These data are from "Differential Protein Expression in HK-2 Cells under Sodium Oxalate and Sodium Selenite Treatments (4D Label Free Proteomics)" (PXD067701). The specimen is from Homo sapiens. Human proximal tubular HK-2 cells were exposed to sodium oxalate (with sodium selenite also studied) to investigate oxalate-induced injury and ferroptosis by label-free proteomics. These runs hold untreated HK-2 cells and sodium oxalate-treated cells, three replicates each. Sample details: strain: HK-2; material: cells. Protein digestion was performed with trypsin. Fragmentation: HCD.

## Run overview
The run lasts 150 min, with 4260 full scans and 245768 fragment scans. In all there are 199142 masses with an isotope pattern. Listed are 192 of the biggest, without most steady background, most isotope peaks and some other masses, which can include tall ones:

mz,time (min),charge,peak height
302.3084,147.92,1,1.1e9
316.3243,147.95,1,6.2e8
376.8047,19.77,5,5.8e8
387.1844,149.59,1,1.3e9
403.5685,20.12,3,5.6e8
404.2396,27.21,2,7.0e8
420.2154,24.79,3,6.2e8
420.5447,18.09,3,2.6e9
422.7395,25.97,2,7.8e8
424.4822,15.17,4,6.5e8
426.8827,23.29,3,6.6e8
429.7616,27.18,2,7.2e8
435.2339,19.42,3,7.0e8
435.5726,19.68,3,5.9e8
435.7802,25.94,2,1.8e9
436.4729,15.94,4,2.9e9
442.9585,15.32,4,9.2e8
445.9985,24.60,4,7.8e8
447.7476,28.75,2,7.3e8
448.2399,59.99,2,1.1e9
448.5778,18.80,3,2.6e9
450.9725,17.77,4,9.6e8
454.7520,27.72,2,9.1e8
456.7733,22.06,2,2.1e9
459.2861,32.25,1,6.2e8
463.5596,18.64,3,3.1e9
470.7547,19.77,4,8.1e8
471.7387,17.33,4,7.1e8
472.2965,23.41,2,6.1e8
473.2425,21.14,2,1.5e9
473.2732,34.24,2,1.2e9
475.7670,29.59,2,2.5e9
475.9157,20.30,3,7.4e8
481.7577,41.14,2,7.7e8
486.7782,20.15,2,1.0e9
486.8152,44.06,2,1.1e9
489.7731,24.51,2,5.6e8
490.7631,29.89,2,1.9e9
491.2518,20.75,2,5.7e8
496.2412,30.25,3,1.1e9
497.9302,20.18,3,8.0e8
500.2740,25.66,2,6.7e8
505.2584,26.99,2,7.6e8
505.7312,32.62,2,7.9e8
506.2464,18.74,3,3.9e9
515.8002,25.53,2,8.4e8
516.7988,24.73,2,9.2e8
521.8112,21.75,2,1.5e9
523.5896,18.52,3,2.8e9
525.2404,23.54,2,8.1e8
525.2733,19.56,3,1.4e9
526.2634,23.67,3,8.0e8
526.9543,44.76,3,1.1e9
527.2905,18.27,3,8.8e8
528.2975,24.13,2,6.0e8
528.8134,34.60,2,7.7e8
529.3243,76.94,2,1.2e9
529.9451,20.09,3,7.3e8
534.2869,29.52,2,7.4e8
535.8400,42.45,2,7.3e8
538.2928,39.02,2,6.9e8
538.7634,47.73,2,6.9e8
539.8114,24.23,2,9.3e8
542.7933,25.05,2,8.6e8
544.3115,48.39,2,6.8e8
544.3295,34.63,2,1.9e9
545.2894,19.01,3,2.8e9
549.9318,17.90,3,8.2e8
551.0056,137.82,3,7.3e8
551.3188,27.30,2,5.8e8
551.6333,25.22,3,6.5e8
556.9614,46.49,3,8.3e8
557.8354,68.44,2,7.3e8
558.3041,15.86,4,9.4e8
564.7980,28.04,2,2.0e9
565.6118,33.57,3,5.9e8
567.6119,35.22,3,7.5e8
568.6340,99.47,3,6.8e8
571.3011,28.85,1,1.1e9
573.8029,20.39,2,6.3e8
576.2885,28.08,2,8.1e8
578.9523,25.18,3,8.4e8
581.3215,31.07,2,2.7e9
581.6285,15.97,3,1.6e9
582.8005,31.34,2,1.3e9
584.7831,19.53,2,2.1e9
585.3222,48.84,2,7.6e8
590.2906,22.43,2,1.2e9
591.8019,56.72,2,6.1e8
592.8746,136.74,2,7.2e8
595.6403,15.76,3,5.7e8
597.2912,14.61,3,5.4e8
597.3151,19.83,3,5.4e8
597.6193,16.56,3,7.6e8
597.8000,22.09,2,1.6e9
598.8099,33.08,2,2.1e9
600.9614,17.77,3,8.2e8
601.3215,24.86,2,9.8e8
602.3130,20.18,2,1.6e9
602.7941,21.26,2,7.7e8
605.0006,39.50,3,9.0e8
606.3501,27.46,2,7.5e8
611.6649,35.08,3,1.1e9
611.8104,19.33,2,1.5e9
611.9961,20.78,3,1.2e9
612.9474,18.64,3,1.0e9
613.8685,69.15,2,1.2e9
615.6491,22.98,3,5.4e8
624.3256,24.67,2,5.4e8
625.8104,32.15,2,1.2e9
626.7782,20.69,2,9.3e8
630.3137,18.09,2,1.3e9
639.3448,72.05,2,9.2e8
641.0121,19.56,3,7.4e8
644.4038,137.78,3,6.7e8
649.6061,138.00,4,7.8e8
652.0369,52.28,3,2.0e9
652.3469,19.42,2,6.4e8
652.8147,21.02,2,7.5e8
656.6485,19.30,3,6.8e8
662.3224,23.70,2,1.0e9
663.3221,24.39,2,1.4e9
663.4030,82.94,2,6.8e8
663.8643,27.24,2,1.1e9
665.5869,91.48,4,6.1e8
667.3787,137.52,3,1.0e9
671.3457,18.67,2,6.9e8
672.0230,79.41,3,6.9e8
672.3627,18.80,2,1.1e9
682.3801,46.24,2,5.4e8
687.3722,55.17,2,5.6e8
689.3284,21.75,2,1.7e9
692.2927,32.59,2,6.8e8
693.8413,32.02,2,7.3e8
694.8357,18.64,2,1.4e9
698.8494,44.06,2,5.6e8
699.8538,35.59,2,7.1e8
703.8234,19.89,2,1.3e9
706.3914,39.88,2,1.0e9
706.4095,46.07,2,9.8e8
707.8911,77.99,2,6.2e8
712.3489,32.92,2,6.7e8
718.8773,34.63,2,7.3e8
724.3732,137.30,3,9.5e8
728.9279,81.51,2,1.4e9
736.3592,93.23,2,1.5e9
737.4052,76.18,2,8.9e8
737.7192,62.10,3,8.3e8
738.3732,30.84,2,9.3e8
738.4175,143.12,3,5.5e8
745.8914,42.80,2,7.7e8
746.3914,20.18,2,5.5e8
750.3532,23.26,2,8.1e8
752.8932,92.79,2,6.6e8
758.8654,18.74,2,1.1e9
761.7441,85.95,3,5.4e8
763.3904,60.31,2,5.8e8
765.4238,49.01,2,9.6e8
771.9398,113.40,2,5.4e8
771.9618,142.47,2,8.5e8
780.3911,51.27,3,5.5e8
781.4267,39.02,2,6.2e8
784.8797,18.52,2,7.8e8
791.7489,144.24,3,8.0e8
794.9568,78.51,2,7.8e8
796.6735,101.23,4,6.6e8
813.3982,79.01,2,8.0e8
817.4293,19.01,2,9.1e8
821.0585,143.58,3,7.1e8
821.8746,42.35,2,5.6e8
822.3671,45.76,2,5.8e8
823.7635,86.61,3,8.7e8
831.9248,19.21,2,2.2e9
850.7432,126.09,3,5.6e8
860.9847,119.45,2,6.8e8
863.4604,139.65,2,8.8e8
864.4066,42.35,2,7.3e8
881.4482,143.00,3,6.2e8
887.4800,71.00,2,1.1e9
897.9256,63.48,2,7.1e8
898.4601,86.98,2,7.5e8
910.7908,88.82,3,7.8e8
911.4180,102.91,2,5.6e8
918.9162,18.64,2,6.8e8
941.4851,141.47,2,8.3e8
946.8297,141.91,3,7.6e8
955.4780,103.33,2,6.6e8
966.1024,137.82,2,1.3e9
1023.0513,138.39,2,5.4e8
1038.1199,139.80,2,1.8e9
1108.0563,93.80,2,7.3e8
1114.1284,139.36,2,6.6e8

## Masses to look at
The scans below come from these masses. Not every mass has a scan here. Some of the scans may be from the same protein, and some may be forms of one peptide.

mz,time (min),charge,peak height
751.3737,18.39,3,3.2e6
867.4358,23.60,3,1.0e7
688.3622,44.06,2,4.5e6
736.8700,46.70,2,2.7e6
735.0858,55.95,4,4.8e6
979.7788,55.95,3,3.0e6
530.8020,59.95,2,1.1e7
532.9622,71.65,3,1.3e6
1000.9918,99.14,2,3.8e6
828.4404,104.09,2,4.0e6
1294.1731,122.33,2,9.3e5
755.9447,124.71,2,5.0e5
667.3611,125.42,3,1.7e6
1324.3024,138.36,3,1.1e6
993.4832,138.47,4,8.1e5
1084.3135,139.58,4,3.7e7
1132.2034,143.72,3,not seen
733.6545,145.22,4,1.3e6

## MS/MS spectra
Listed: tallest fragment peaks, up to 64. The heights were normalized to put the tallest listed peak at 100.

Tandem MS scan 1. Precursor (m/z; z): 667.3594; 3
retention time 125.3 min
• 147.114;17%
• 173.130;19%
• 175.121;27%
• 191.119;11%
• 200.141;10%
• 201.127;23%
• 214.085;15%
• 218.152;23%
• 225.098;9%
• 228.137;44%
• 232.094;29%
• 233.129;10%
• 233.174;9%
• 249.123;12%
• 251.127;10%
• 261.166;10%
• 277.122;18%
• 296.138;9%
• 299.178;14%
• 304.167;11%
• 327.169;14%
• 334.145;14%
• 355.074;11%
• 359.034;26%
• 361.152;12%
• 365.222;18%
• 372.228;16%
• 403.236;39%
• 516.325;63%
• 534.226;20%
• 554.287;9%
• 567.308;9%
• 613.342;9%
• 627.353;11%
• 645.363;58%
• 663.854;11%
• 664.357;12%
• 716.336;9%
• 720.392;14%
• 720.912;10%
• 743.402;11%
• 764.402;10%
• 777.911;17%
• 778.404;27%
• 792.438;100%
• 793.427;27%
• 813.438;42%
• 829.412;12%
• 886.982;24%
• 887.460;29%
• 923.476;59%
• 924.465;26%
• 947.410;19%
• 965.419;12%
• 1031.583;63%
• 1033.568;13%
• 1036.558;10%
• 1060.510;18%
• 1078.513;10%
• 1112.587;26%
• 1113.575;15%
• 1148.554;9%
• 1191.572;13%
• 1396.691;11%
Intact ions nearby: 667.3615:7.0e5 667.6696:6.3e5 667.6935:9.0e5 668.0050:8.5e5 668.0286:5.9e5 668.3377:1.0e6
Possible peptides:
1. GGLFADIASHPWQAAIFAK - 0.99
Source protein: Tissue-type plasminogen activator (PLAT, P00750)
Interpreted peaks: {"y1": 147.114, "a3": 200.141, "y2-NH3": 201.127, "y2": 218.152, "b3": 228.137, "ASH internal": 296.138, "FAD internal": 334.145, "y3": 365.222, "AAIF internal": 403.236, "y12(2+)": 663.854, "y12(2+) 13C": 664.357, "y13(2+)": 720.392, "y14(2+)": 777.911, "y15(2+)": 813.438, "y16(2+)": 886.982, "y9": 1031.583}

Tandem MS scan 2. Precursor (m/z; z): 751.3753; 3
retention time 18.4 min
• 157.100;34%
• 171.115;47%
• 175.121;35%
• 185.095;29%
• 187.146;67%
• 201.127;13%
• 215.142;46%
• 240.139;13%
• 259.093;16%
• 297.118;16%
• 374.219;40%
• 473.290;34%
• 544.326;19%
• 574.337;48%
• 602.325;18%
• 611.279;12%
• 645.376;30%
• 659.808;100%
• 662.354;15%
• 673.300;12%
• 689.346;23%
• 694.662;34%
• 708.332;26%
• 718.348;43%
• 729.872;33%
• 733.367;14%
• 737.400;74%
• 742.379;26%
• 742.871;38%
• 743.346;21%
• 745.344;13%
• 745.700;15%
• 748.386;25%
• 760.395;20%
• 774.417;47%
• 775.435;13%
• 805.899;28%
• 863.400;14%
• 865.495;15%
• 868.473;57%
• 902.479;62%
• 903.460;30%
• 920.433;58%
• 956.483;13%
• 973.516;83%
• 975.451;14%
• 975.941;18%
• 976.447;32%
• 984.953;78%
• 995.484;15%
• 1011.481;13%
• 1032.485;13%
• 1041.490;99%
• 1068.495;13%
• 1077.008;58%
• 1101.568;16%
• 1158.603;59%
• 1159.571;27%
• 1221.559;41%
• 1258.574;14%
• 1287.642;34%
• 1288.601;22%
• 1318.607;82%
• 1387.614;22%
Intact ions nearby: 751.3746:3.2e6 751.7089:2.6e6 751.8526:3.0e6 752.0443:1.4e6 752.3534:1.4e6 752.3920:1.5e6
Possible peptides:
1. VALENDDRSEEEKYTAVQR - 0.99
Source protein: Ataxin-2 (ATXN2, Q99700)
Interpreted peaks: {"b2": 171.115, "y1": 175.121, "y4": 473.290, "y5": 574.337, "y18(3+)": 718.348, "y6": 737.400, "prec-NH3(3+)": 745.700, "y12(2+)": 748.386, "y13(2+)": 805.899, "y14(2+)": 863.400, "y7": 865.495, "y15(2+)": 920.433, "b17(2+)": 975.451, "y16-H2O(2+)": 975.941, "y16-NH3(2+)": 976.447, "y16(2+)": 984.953, "y17-H2O(2+)": 1032.485, "y17(2+)": 1041.490, "y18-NH3(2+)": 1068.495, "y18(2+)": 1077.008, "b11": 1258.574, "b12": 1387.614}
Probable second peptide in the scan: TLEGQAQETAVAQR (2+, m/z 751.39): b2 215.142, y3 374.219, y5 544.326, y6 645.376, y7 774.417, y8 902.479, y9 973.516, y10 1101.568, y11 1158.603, y12 1287.642

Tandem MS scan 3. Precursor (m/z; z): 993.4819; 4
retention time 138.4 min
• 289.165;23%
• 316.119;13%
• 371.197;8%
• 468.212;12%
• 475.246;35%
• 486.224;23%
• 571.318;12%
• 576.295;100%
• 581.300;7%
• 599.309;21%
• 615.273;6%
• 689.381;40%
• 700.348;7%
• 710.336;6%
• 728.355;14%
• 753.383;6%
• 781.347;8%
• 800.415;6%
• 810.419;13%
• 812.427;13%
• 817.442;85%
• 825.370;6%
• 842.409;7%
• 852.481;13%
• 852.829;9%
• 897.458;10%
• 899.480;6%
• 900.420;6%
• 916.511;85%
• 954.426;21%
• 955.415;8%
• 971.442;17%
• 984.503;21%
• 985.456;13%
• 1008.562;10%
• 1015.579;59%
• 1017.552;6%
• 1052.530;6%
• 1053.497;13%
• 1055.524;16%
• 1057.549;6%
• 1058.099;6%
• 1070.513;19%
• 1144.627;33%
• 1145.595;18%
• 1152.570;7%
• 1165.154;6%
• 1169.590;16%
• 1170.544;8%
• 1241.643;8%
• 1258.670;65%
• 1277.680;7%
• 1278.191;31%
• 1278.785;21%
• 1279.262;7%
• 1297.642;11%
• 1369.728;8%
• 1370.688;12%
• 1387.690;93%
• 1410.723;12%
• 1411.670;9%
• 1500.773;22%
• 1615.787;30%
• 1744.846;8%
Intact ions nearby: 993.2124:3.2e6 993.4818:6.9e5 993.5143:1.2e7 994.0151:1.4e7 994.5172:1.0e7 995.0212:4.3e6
Possible peptides:
1. GFDFQWPQPDKPMFFYVTQGQEEIASSGTSYLNR - 0.60
Source protein: Regulator of nonsense transcripts 1 (UPF1, Q92900), if the peptide is right
Interpreted peaks: {"y2": 289.165, "y11-NH3(2+)": 576.295, "y6": 753.383, "b6": 781.347, "y7": 810.419, "y8": 897.458, "y9": 984.503, "y10": 1055.524, "y12": 1297.642}
Probable second peptide in the scan: GLAEDIENEVVQITWNR (2+, m/z 993.51): b4 371.197, y3 475.246, b5 486.224, b6 599.309, y5 689.381, b7 728.355, y6 817.442, y7 916.511, b9 971.442, y8 1015.579, b10 1070.513, y9 1144.627, y10 1258.670, b13 1410.723

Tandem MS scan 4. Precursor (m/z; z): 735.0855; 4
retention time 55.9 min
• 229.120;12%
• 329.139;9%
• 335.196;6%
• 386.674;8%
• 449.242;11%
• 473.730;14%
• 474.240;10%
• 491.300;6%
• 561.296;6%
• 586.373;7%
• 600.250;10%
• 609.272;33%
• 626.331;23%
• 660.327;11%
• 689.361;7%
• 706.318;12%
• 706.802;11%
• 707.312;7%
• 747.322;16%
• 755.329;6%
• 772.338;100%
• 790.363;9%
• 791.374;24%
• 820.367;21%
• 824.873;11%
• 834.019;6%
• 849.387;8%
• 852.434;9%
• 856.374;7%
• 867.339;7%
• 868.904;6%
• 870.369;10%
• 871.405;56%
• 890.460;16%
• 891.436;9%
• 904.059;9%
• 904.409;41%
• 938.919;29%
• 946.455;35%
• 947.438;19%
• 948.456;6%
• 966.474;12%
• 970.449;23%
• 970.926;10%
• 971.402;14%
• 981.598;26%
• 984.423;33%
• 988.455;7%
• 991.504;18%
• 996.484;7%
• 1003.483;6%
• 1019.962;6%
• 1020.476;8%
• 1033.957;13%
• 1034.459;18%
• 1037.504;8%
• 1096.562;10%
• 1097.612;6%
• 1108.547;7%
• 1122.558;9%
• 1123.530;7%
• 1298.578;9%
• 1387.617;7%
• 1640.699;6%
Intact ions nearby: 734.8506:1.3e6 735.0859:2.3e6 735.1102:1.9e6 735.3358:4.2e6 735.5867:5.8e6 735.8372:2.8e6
Possible peptides:
1. DLPIHAC(cam)SYC(cam)GIHDPAC(cam)VVYC(cam)NTSK - 0.90
Source protein: Regulator of nonsense transcripts 1 (UPF1, Q92900)
Interpreted peaks: {"b2": 229.120, "y3": 335.196, "y6(2+)": 386.674, "y4": 449.242, "b10-H2O(2+)": 600.250, "y5": 609.272, "y12(2+)": 707.312, "y6": 772.338, "b14(2+)": 820.367, "b15(2+)": 868.904, "y7": 871.405, "b16(2+)": 904.409, "b17(2+)": 984.423, "b18(2+)": 1033.957, "b18(2+) 13C": 1034.459, "y11": 1298.578, "b12": 1387.617}

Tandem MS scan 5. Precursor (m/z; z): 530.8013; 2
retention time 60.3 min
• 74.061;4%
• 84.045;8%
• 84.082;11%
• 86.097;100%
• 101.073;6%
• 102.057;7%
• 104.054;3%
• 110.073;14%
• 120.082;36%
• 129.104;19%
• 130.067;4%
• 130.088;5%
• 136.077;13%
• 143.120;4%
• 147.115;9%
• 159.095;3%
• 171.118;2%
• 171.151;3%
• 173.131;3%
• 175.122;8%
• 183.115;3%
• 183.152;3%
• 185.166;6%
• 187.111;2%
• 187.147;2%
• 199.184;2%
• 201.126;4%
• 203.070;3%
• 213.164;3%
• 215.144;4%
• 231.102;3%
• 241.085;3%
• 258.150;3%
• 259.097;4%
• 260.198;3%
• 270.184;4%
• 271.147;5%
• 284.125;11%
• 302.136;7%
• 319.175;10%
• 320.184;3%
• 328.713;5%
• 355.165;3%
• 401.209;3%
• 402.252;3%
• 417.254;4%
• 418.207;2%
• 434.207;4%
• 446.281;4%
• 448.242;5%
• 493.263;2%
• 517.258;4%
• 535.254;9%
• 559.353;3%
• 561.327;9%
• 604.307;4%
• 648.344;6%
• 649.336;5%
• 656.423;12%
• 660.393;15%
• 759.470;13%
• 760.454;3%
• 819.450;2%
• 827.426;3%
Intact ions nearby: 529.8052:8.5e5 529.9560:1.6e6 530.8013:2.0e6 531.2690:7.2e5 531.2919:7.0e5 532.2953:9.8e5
Possible peptides:
1. DSVVVLLC(cam)R - 0.99
Source protein: Regulator of nonsense transcripts 1 (UPF1, Q92900)
Interpreted peaks: {"imm(L/I)": 86.097, "y1": 175.122, "b2": 203.070, "b3-H2O": 284.125, "b3": 302.136, "b4": 401.209, "y3": 448.242, "y4": 561.327, "y5": 660.393, "y6": 759.470}

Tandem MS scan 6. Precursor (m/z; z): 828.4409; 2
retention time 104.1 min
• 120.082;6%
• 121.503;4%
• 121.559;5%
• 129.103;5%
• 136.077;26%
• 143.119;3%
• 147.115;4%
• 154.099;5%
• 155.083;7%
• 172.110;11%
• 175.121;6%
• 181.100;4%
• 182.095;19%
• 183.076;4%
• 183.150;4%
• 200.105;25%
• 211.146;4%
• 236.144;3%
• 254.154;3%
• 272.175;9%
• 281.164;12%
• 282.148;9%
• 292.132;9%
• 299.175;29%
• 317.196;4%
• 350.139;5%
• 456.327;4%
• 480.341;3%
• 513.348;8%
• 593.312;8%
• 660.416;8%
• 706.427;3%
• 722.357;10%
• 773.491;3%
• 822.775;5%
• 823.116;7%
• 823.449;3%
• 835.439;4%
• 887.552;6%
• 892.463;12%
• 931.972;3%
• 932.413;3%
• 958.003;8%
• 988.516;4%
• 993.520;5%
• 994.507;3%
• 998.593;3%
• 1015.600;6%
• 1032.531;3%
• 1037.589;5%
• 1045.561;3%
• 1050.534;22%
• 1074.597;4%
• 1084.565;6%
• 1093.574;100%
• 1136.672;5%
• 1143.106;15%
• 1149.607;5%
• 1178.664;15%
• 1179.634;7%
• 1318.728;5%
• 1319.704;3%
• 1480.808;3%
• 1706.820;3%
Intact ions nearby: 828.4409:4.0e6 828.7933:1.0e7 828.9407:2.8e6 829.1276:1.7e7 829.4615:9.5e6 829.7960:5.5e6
Possible peptides:
1. DAYQYQNIFGPLVK - 0.98
Source protein: Regulator of nonsense transcripts 1 (UPF1, Q92900)
Interpreted peaks: {"imm(F)": 120.082, "y1-H2O": 129.103, "imm(Y)": 136.077, "y1": 147.115, "b3": 350.139, "y4": 456.327, "y5": 513.348, "y6": 660.416, "y7": 773.491, "y8": 887.552, "y9-NH3": 998.593, "y9": 1015.600, "y10": 1178.664}

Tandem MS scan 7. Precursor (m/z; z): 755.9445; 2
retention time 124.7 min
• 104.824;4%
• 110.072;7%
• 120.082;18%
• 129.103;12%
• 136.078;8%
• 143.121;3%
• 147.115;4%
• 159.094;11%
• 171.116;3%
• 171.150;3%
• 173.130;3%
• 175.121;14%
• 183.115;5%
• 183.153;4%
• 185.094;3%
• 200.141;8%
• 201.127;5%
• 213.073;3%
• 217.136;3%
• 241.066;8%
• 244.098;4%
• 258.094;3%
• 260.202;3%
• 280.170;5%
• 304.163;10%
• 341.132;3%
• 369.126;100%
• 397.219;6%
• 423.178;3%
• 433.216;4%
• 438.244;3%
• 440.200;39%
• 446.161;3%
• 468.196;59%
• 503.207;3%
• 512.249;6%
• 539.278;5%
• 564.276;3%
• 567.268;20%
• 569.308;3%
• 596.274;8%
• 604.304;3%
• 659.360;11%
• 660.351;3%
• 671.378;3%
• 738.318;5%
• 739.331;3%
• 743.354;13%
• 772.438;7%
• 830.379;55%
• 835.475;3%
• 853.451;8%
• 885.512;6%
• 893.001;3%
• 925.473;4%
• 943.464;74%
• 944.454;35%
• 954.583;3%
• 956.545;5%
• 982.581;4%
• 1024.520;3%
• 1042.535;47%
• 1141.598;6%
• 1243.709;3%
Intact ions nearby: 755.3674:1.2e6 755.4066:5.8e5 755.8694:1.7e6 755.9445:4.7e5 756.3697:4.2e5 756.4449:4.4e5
Possible peptides:
1. VAPSLSALIGEAVGAR - 0.55
Source protein: Nucleolar protein 56 (NOP56, O00567), if the peptide is right
Interpreted peaks: {"a2": 143.121, "b2": 171.116, "y1": 175.121, "y7": 659.360, "y8": 772.438, "y9": 885.512, "y10": 956.545, "y13": 1243.709}

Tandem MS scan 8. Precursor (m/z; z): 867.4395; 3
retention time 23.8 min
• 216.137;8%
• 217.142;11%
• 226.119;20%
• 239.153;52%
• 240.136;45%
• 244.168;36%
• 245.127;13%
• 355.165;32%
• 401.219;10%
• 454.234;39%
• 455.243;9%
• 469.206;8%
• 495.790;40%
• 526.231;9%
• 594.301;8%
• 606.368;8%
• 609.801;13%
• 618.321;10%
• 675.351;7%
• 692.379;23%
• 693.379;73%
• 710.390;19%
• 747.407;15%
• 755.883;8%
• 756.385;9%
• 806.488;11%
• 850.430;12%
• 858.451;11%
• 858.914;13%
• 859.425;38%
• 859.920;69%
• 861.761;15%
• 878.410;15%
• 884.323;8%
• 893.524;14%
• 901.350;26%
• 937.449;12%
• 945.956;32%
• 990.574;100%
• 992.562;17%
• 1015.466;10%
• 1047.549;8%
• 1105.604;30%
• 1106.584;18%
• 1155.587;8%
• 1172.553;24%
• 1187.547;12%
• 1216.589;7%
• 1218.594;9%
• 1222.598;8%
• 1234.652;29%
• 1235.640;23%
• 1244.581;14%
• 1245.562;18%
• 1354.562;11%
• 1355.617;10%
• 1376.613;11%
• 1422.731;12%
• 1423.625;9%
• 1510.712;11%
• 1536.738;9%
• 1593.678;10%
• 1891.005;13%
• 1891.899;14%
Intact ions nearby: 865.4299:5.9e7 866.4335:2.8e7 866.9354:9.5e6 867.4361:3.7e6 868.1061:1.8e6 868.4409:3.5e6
Possible peptides:
1. QKPQEVPQENGMEDPSISFSKPK - 0.90
Source protein: Nucleolar protein 56 (NOP56, O00567)
Interpreted peaks: {"SK internal": 216.137, "PQ internal": 226.119, "b2-H2O": 239.153, "b2-NH3": 240.136, "y2": 244.168, "PQE internal": 355.165, "PQEV internal": 454.234, "PQEN internal": 469.206, "y9(2+)": 495.790, "PQENG internal": 526.231, "b5-NH3": 594.301, "y5": 606.368, "b11-NH3(2+)": 609.801, "b11(2+)": 618.321, "b6-H2O": 692.379, "b6": 710.390, "y7": 806.488, "prec-NH3(3+)": 861.761, "y8": 893.524, "y17-NH3(2+)": 937.449, "y17(2+)": 945.956, "y9": 990.574, "y10": 1105.604, "y21(2+)": 1172.553, "b11-NH3": 1218.594, "y11": 1234.652, "y13": 1422.731, "y14": 1536.738, "b14-NH3": 1593.678}

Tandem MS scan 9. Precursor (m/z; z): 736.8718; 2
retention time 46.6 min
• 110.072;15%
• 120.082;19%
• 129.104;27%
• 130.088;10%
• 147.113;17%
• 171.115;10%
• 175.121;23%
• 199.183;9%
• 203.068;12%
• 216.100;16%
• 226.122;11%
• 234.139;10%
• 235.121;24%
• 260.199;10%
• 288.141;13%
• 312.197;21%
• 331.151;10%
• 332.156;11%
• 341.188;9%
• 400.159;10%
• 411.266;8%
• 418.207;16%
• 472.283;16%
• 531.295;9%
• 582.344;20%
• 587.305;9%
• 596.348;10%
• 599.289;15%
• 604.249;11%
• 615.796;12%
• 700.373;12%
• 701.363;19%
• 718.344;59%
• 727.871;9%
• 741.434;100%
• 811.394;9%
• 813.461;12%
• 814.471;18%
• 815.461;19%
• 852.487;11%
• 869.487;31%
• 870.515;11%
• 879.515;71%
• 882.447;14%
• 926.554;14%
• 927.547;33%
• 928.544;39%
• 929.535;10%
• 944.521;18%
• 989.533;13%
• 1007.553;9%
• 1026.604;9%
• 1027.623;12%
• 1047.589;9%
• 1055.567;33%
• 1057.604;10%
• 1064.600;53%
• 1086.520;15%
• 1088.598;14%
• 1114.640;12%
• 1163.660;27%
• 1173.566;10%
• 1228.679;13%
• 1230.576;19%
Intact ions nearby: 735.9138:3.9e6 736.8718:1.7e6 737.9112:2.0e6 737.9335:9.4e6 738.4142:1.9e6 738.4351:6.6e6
Possible peptides:
1. DSSQWQPLIQDR - 0.99
Source protein: Regulator of nonsense transcripts 1 (UPF1, Q92900)
Interpreted peaks: {"y1": 175.121, "b2": 203.068, "y3": 418.207, "y4": 531.295, "b5": 604.249, "prec-H2O(2+)": 727.871, "y6": 741.434, "y7": 869.487, "y8": 1055.567}

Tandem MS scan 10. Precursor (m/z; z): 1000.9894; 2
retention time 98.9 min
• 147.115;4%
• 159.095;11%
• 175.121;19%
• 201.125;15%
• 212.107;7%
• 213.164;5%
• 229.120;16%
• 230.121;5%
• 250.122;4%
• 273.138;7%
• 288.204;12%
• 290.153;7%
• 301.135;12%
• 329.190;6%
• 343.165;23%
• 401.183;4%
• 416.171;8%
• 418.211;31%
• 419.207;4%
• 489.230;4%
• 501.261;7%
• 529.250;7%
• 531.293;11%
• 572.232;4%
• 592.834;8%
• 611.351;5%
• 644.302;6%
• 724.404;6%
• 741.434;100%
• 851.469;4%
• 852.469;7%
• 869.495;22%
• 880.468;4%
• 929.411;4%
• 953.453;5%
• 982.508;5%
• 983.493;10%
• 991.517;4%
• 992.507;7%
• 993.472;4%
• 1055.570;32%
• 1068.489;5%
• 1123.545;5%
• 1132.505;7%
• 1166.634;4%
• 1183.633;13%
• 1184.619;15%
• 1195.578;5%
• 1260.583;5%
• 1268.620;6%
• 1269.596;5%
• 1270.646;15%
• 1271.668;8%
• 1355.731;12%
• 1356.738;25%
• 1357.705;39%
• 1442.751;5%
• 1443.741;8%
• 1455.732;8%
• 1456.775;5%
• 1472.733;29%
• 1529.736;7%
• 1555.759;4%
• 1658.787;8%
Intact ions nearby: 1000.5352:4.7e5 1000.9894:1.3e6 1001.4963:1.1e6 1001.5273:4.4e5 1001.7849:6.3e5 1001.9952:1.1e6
Against scan 9, the neutral mass is about 528.24 Da heavier. Recurring here: that scan's y1, y3, y4, y6, y7 and y8.
Possible peptides:
1. DINWDSSQWQPLIQDR - 0.99
Source protein: Regulator of nonsense transcripts 1 (UPF1, Q92900)
Interpreted peaks: {"imm(W)": 159.095, "y1": 175.121, "a2": 201.125, "b2": 229.120, "NW-CO internal": 273.138, "y2": 290.153, "NW internal": 301.135, "b3": 343.165, "y3-NH3": 401.183, "y3": 418.211, "b4": 529.250, "y4": 531.293, "y6-NH3": 724.404, "y6": 741.434, "y7-H2O": 851.469, "y7-NH3": 852.469, "y7": 869.495, "y8": 1055.570, "y9": 1183.633, "y10": 1270.646, "y11": 1357.705, "y12": 1472.733, "y13": 1658.787}

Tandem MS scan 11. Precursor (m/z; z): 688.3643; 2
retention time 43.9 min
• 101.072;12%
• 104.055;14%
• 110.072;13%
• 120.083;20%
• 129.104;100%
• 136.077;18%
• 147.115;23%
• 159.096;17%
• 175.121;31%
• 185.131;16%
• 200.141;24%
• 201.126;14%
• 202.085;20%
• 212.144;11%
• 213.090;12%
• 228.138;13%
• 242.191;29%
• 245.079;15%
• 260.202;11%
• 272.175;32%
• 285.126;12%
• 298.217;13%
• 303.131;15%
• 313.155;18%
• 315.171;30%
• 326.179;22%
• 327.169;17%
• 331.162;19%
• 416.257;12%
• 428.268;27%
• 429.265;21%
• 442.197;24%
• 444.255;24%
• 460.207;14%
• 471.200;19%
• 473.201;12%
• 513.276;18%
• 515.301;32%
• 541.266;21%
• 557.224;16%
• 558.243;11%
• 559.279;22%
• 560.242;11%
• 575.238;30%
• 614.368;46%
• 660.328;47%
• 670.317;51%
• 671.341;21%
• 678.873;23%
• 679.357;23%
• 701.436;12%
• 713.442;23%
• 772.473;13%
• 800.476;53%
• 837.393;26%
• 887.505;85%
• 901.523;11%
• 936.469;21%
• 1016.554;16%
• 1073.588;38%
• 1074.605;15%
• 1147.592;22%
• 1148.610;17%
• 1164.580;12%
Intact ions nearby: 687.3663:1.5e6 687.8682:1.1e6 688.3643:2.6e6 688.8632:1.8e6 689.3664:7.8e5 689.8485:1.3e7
Possible peptides:
1. SGGTWSSVVSGVPR - 0.99
Source protein: Ataxin-2 (ATXN2, Q99700)
Interpreted peaks: {"imm(W)": 159.096, "y1": 175.121, "b3": 202.085, "y2": 272.175, "b4-H2O": 285.126, "b4": 303.131, "y4": 428.268, "y9(2+)": 444.255, "b5-H2O": 471.200, "y5": 515.301, "b6-H2O": 558.243, "y6": 614.368, "prec-H2O(2+)": 679.357, "y7": 713.442, "y8": 800.476, "y9": 887.505, "y10": 1073.588}

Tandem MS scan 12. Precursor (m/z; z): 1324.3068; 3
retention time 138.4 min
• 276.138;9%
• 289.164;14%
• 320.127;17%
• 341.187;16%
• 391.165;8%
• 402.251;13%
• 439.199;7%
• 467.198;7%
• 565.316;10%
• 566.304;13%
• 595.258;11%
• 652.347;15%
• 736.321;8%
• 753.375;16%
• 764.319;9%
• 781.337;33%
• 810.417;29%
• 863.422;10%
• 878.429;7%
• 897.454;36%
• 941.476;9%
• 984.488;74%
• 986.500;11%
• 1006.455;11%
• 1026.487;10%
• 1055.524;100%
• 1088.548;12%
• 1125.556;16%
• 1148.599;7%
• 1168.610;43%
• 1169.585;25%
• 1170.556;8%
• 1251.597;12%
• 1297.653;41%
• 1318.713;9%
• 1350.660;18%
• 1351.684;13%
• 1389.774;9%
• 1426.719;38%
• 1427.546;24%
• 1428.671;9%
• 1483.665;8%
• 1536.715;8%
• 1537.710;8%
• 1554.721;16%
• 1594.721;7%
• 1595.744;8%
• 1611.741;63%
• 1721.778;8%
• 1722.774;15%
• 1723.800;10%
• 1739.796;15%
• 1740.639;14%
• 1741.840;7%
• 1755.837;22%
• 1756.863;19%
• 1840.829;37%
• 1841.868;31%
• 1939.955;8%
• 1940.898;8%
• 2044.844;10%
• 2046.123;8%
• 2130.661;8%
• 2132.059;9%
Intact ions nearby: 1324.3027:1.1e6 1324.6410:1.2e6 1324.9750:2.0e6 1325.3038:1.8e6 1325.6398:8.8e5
Possible peptides:
1. GFDFQWPQPDKPMFFYVTQGQEEIASSGTSYLNR - 0.99
Source protein: Regulator of nonsense transcripts 1 (UPF1, Q92900)
Interpreted peaks: {"FQ internal": 276.138, "y2": 289.164, "b3": 320.127, "PDK internal": 341.187, "DFQ internal": 391.165, "y3": 402.251, "a4": 439.199, "b4": 467.198, "y4": 565.316, "b5": 595.258, "y5": 652.347, "b6-NH3": 764.319, "b6": 781.337, "y7": 810.417, "y8": 897.454, "y9": 984.488, "b8": 1006.455, "y10": 1055.524, "y20(2+)": 1125.556, "y11": 1168.610, "y12": 1297.653, "b26(2+)": 1537.710, "b14": 1721.778, "b14 13C": 1722.774, "b32(2+)": 1841.868, "y18": 1939.955}

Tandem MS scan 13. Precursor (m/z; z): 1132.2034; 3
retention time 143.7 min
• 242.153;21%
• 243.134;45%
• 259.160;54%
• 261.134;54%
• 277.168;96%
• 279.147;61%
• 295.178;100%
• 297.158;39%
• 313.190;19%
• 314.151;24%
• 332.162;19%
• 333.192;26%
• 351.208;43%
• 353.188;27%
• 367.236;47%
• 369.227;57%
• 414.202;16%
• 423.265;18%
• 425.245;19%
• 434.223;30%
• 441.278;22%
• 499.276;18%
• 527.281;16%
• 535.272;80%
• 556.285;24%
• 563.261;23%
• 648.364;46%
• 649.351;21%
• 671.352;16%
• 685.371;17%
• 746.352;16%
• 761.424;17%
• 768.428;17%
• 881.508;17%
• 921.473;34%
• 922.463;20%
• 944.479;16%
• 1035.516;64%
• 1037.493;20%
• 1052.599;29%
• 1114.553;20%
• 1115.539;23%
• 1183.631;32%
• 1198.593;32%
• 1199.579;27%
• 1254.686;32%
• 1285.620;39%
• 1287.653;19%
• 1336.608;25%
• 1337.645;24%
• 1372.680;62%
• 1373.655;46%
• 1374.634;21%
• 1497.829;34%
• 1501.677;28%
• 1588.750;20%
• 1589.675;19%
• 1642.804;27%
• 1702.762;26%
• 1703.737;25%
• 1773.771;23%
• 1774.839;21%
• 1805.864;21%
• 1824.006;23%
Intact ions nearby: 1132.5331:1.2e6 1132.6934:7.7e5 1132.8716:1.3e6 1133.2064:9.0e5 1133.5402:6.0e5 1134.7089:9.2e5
Possible peptides:
1. ELMTSIC(cam)DC(cam)LLATLANSESSYNC(cam)LLTC(cam)VR - 0.90
Source protein: Protein virilizer homolog (VIRMA, Q69YN4)
Interpreted peaks: {"b2": 243.134, "y3": 434.223, "y4": 535.272, "y5": 648.364, "y6": 761.424, "y7": 921.473, "y8": 1035.516, "y9": 1198.593, "y10": 1285.620, "b11": 1336.608, "y12": 1501.677, "y13": 1588.750, "y14": 1702.762, "y15": 1773.771}

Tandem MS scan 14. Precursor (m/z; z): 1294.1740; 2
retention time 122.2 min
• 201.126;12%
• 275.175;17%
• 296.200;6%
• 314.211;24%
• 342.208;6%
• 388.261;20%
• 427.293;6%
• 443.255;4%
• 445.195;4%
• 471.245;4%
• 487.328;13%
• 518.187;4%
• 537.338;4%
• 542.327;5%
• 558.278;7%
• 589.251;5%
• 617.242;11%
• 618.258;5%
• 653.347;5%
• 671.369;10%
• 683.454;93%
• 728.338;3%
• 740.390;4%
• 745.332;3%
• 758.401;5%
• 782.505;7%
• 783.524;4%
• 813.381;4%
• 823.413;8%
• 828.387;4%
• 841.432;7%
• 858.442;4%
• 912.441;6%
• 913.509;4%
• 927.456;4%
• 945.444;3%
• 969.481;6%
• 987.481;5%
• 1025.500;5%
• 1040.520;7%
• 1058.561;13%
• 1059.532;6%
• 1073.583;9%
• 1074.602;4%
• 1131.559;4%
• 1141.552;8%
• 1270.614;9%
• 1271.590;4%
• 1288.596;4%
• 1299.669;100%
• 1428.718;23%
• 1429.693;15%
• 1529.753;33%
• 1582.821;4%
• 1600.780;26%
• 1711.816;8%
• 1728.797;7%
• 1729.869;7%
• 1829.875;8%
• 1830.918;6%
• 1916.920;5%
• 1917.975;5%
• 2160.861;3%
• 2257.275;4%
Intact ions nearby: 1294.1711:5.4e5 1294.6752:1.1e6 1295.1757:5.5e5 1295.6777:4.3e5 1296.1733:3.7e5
Possible peptides:
1. SILIDESTQATEPEC(cam)MVPVVLGAK - 0.99
Source protein: Regulator of nonsense transcripts 1 (UPF1, Q92900)
Interpreted peaks: {"b2": 201.126, "y3": 275.175, "b3-H2O": 296.200, "b3": 314.211, "y4": 388.261, "b4": 427.293, "IDES internal": 445.195, "LIDE internal": 471.245, "y5": 487.328, "b5": 542.327, "PEC(cam)MV internal": 617.242, "b6-H2O": 653.347, "b6": 671.369, "y7": 683.454, "b7-H2O": 740.390, "b7": 758.401, "y8": 782.505, "b8-H2O": 841.432, "b9-H2O": 969.481, "b9": 987.481, "b10-H2O": 1040.520, "b10": 1058.561, "y10": 1073.583, "b11-H2O": 1141.552, "b12-H2O": 1270.614, "b12-NH3": 1271.590, "y12": 1299.669, "y13": 1428.718, "y14": 1529.753, "y15-H2O": 1582.821, "y15": 1600.780, "y16-NH3": 1711.816, "y18": 1916.920}

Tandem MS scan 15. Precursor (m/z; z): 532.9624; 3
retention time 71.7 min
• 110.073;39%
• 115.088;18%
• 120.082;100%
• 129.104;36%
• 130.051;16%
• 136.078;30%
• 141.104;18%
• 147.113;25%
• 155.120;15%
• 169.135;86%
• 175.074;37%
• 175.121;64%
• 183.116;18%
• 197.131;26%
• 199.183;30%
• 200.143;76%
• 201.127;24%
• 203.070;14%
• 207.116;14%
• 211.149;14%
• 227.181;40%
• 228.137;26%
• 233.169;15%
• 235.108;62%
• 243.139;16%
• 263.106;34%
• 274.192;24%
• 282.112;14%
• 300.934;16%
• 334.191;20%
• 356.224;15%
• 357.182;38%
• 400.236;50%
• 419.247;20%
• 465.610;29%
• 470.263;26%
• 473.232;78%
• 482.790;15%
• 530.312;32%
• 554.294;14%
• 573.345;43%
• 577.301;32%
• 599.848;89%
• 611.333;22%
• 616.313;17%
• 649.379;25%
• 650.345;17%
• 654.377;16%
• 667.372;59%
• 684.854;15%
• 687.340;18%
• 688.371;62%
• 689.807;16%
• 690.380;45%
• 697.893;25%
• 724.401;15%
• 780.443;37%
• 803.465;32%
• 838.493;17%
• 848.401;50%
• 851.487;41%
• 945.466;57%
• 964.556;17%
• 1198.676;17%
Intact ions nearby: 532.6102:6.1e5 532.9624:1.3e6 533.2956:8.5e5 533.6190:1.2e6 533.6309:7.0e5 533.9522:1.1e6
Possible peptides:
1. DSPVSFLALHNQIR - 0.99
Source protein: Regulator of nonsense transcripts 1 (UPF1, Q92900)
Interpreted peaks: {"imm(H)": 110.073, "imm(F)": 120.082, "a2": 175.074, "y1": 175.121, "b2": 203.070, "b3-H2O": 282.112, "y5(2+)": 334.191, "y8(2+)": 482.790, "y4": 530.312, "y10(2+)": 599.848, "y11(2+)": 649.379, "y5-NH3": 650.345, "y5": 667.372, "y12(2+)": 697.893, "y6": 780.443, "y7": 851.487, "y8": 964.556, "y10": 1198.676}

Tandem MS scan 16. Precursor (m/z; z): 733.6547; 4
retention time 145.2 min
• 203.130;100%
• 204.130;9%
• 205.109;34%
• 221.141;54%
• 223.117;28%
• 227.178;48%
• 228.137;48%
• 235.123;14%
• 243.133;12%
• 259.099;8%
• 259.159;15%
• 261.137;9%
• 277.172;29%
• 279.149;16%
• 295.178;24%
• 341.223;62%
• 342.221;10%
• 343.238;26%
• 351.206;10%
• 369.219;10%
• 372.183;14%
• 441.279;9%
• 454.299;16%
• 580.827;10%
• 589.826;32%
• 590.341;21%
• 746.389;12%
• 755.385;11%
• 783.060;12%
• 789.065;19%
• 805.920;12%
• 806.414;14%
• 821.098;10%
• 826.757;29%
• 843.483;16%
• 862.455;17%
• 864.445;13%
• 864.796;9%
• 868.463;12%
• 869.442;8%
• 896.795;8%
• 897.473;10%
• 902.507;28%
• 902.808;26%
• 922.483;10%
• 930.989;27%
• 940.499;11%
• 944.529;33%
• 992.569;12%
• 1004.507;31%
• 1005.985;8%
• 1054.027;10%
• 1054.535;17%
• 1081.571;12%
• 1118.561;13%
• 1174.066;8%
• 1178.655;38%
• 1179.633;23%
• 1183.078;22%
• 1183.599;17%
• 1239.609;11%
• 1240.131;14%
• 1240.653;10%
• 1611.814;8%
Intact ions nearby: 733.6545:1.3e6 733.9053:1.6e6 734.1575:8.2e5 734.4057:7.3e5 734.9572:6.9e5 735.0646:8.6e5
Possible peptides:
1. LINLLEEVFHLMETAPHTMIQQPVK - 0.99
Source protein: Protein virilizer homolog (VIRMA, Q69YN4)
Interpreted peaks: {"b2": 227.178, "IN internal": 228.137, "PH internal": 235.123, "LE internal": 243.133, "b3": 341.223, "y3": 343.238, "b4": 454.299, "y10-H2O(2+)": 580.827, "y10(2+)": 589.826, "y20(3+)": 789.065, "y14(2+)": 805.920, "b21(3+)": 821.098, "y21(3+)": 826.757, "y7": 843.483, "y15(2+)": 862.455, "y22(3+)": 864.445, "b15-H2O(2+)": 868.463, "y16-NH3(2+)": 922.483, "y16(2+)": 930.989, "y8": 944.529, "y17(2+)": 1004.507, "y18(2+)": 1054.027, "y18(2+) 13C": 1054.535, "y9": 1081.571, "y19(2+)": 1118.561, "y20-H2O(2+)": 1174.066, "y10": 1178.655, "y20(2+)": 1183.078, "y21(2+)": 1239.609}

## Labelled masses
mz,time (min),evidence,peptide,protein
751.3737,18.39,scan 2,VALENDDRSEEEKYTAVQR,ATXN2
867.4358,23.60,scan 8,QKPQEVPQENGMEDPSISFSKPK,NOP56
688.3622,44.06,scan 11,SGGTWSSVVSGVPR,ATXN2
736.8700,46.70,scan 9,DSSQWQPLIQDR,UPF1
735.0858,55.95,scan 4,DLPIHAC(cam)SYC(cam)GIHDPAC(cam)VVYC(cam)NTSK,UPF1
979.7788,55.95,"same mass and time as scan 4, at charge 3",DLPIHAC(cam)SYC(cam)GIHDPAC(cam)VVYC(cam)NTSK,UPF1
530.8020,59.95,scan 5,DSVVVLLC(cam)R,UPF1
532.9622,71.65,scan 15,DSPVSFLALHNQIR,UPF1
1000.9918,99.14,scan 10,DINWDSSQWQPLIQDR,UPF1
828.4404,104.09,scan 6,DAYQYQNIFGPLVK,UPF1
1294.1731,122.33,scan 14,SILIDESTQATEPEC(cam)MVPVVLGAK,UPF1
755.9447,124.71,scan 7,VAPSLSALIGEAVGAR (uncertain),"NOP56, if the peptide is right"
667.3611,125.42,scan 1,GGLFADIASHPWQAAIFAK,PLAT
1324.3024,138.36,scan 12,GFDFQWPQPDKPMFFYVTQGQEEIASSGTSYLNR,UPF1
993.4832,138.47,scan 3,GFDFQWPQPDKPMFFYVTQGQEEIASSGTSYLNR (uncertain),"UPF1, if the peptide is right"
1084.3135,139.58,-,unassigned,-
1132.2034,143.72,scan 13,ELMTSIC(cam)DC(cam)LLATLANSESSYNC(cam)LLTC(cam)VR,VIRMA
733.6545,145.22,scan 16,LINLLEEVFHLMETAPHTMIQQPVK,VIRMA

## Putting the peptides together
- Scans 2 and 11: 2 peptides of Ataxin-2 (ATXN2, Q99700). These scans cover residues 458-476 and 669-682 of its 1313 residues.
- Scans 4, 5, 6, 9, 10, 12, 14 and 15: 8 peptides of Regulator of nonsense transcripts 1 (UPF1, Q92900). These scans cover residues 117-141, 202-210, 221-236, 298-311, 564-577, 643-666 and 745-778 of its 1129 residues. Scan 3 may belong here too.
- Scans 13 and 16: 2 peptides of Protein virilizer homolog (VIRMA, Q69YN4). These scans cover residues 627-651 and 1321-1349 of its 1812 residues.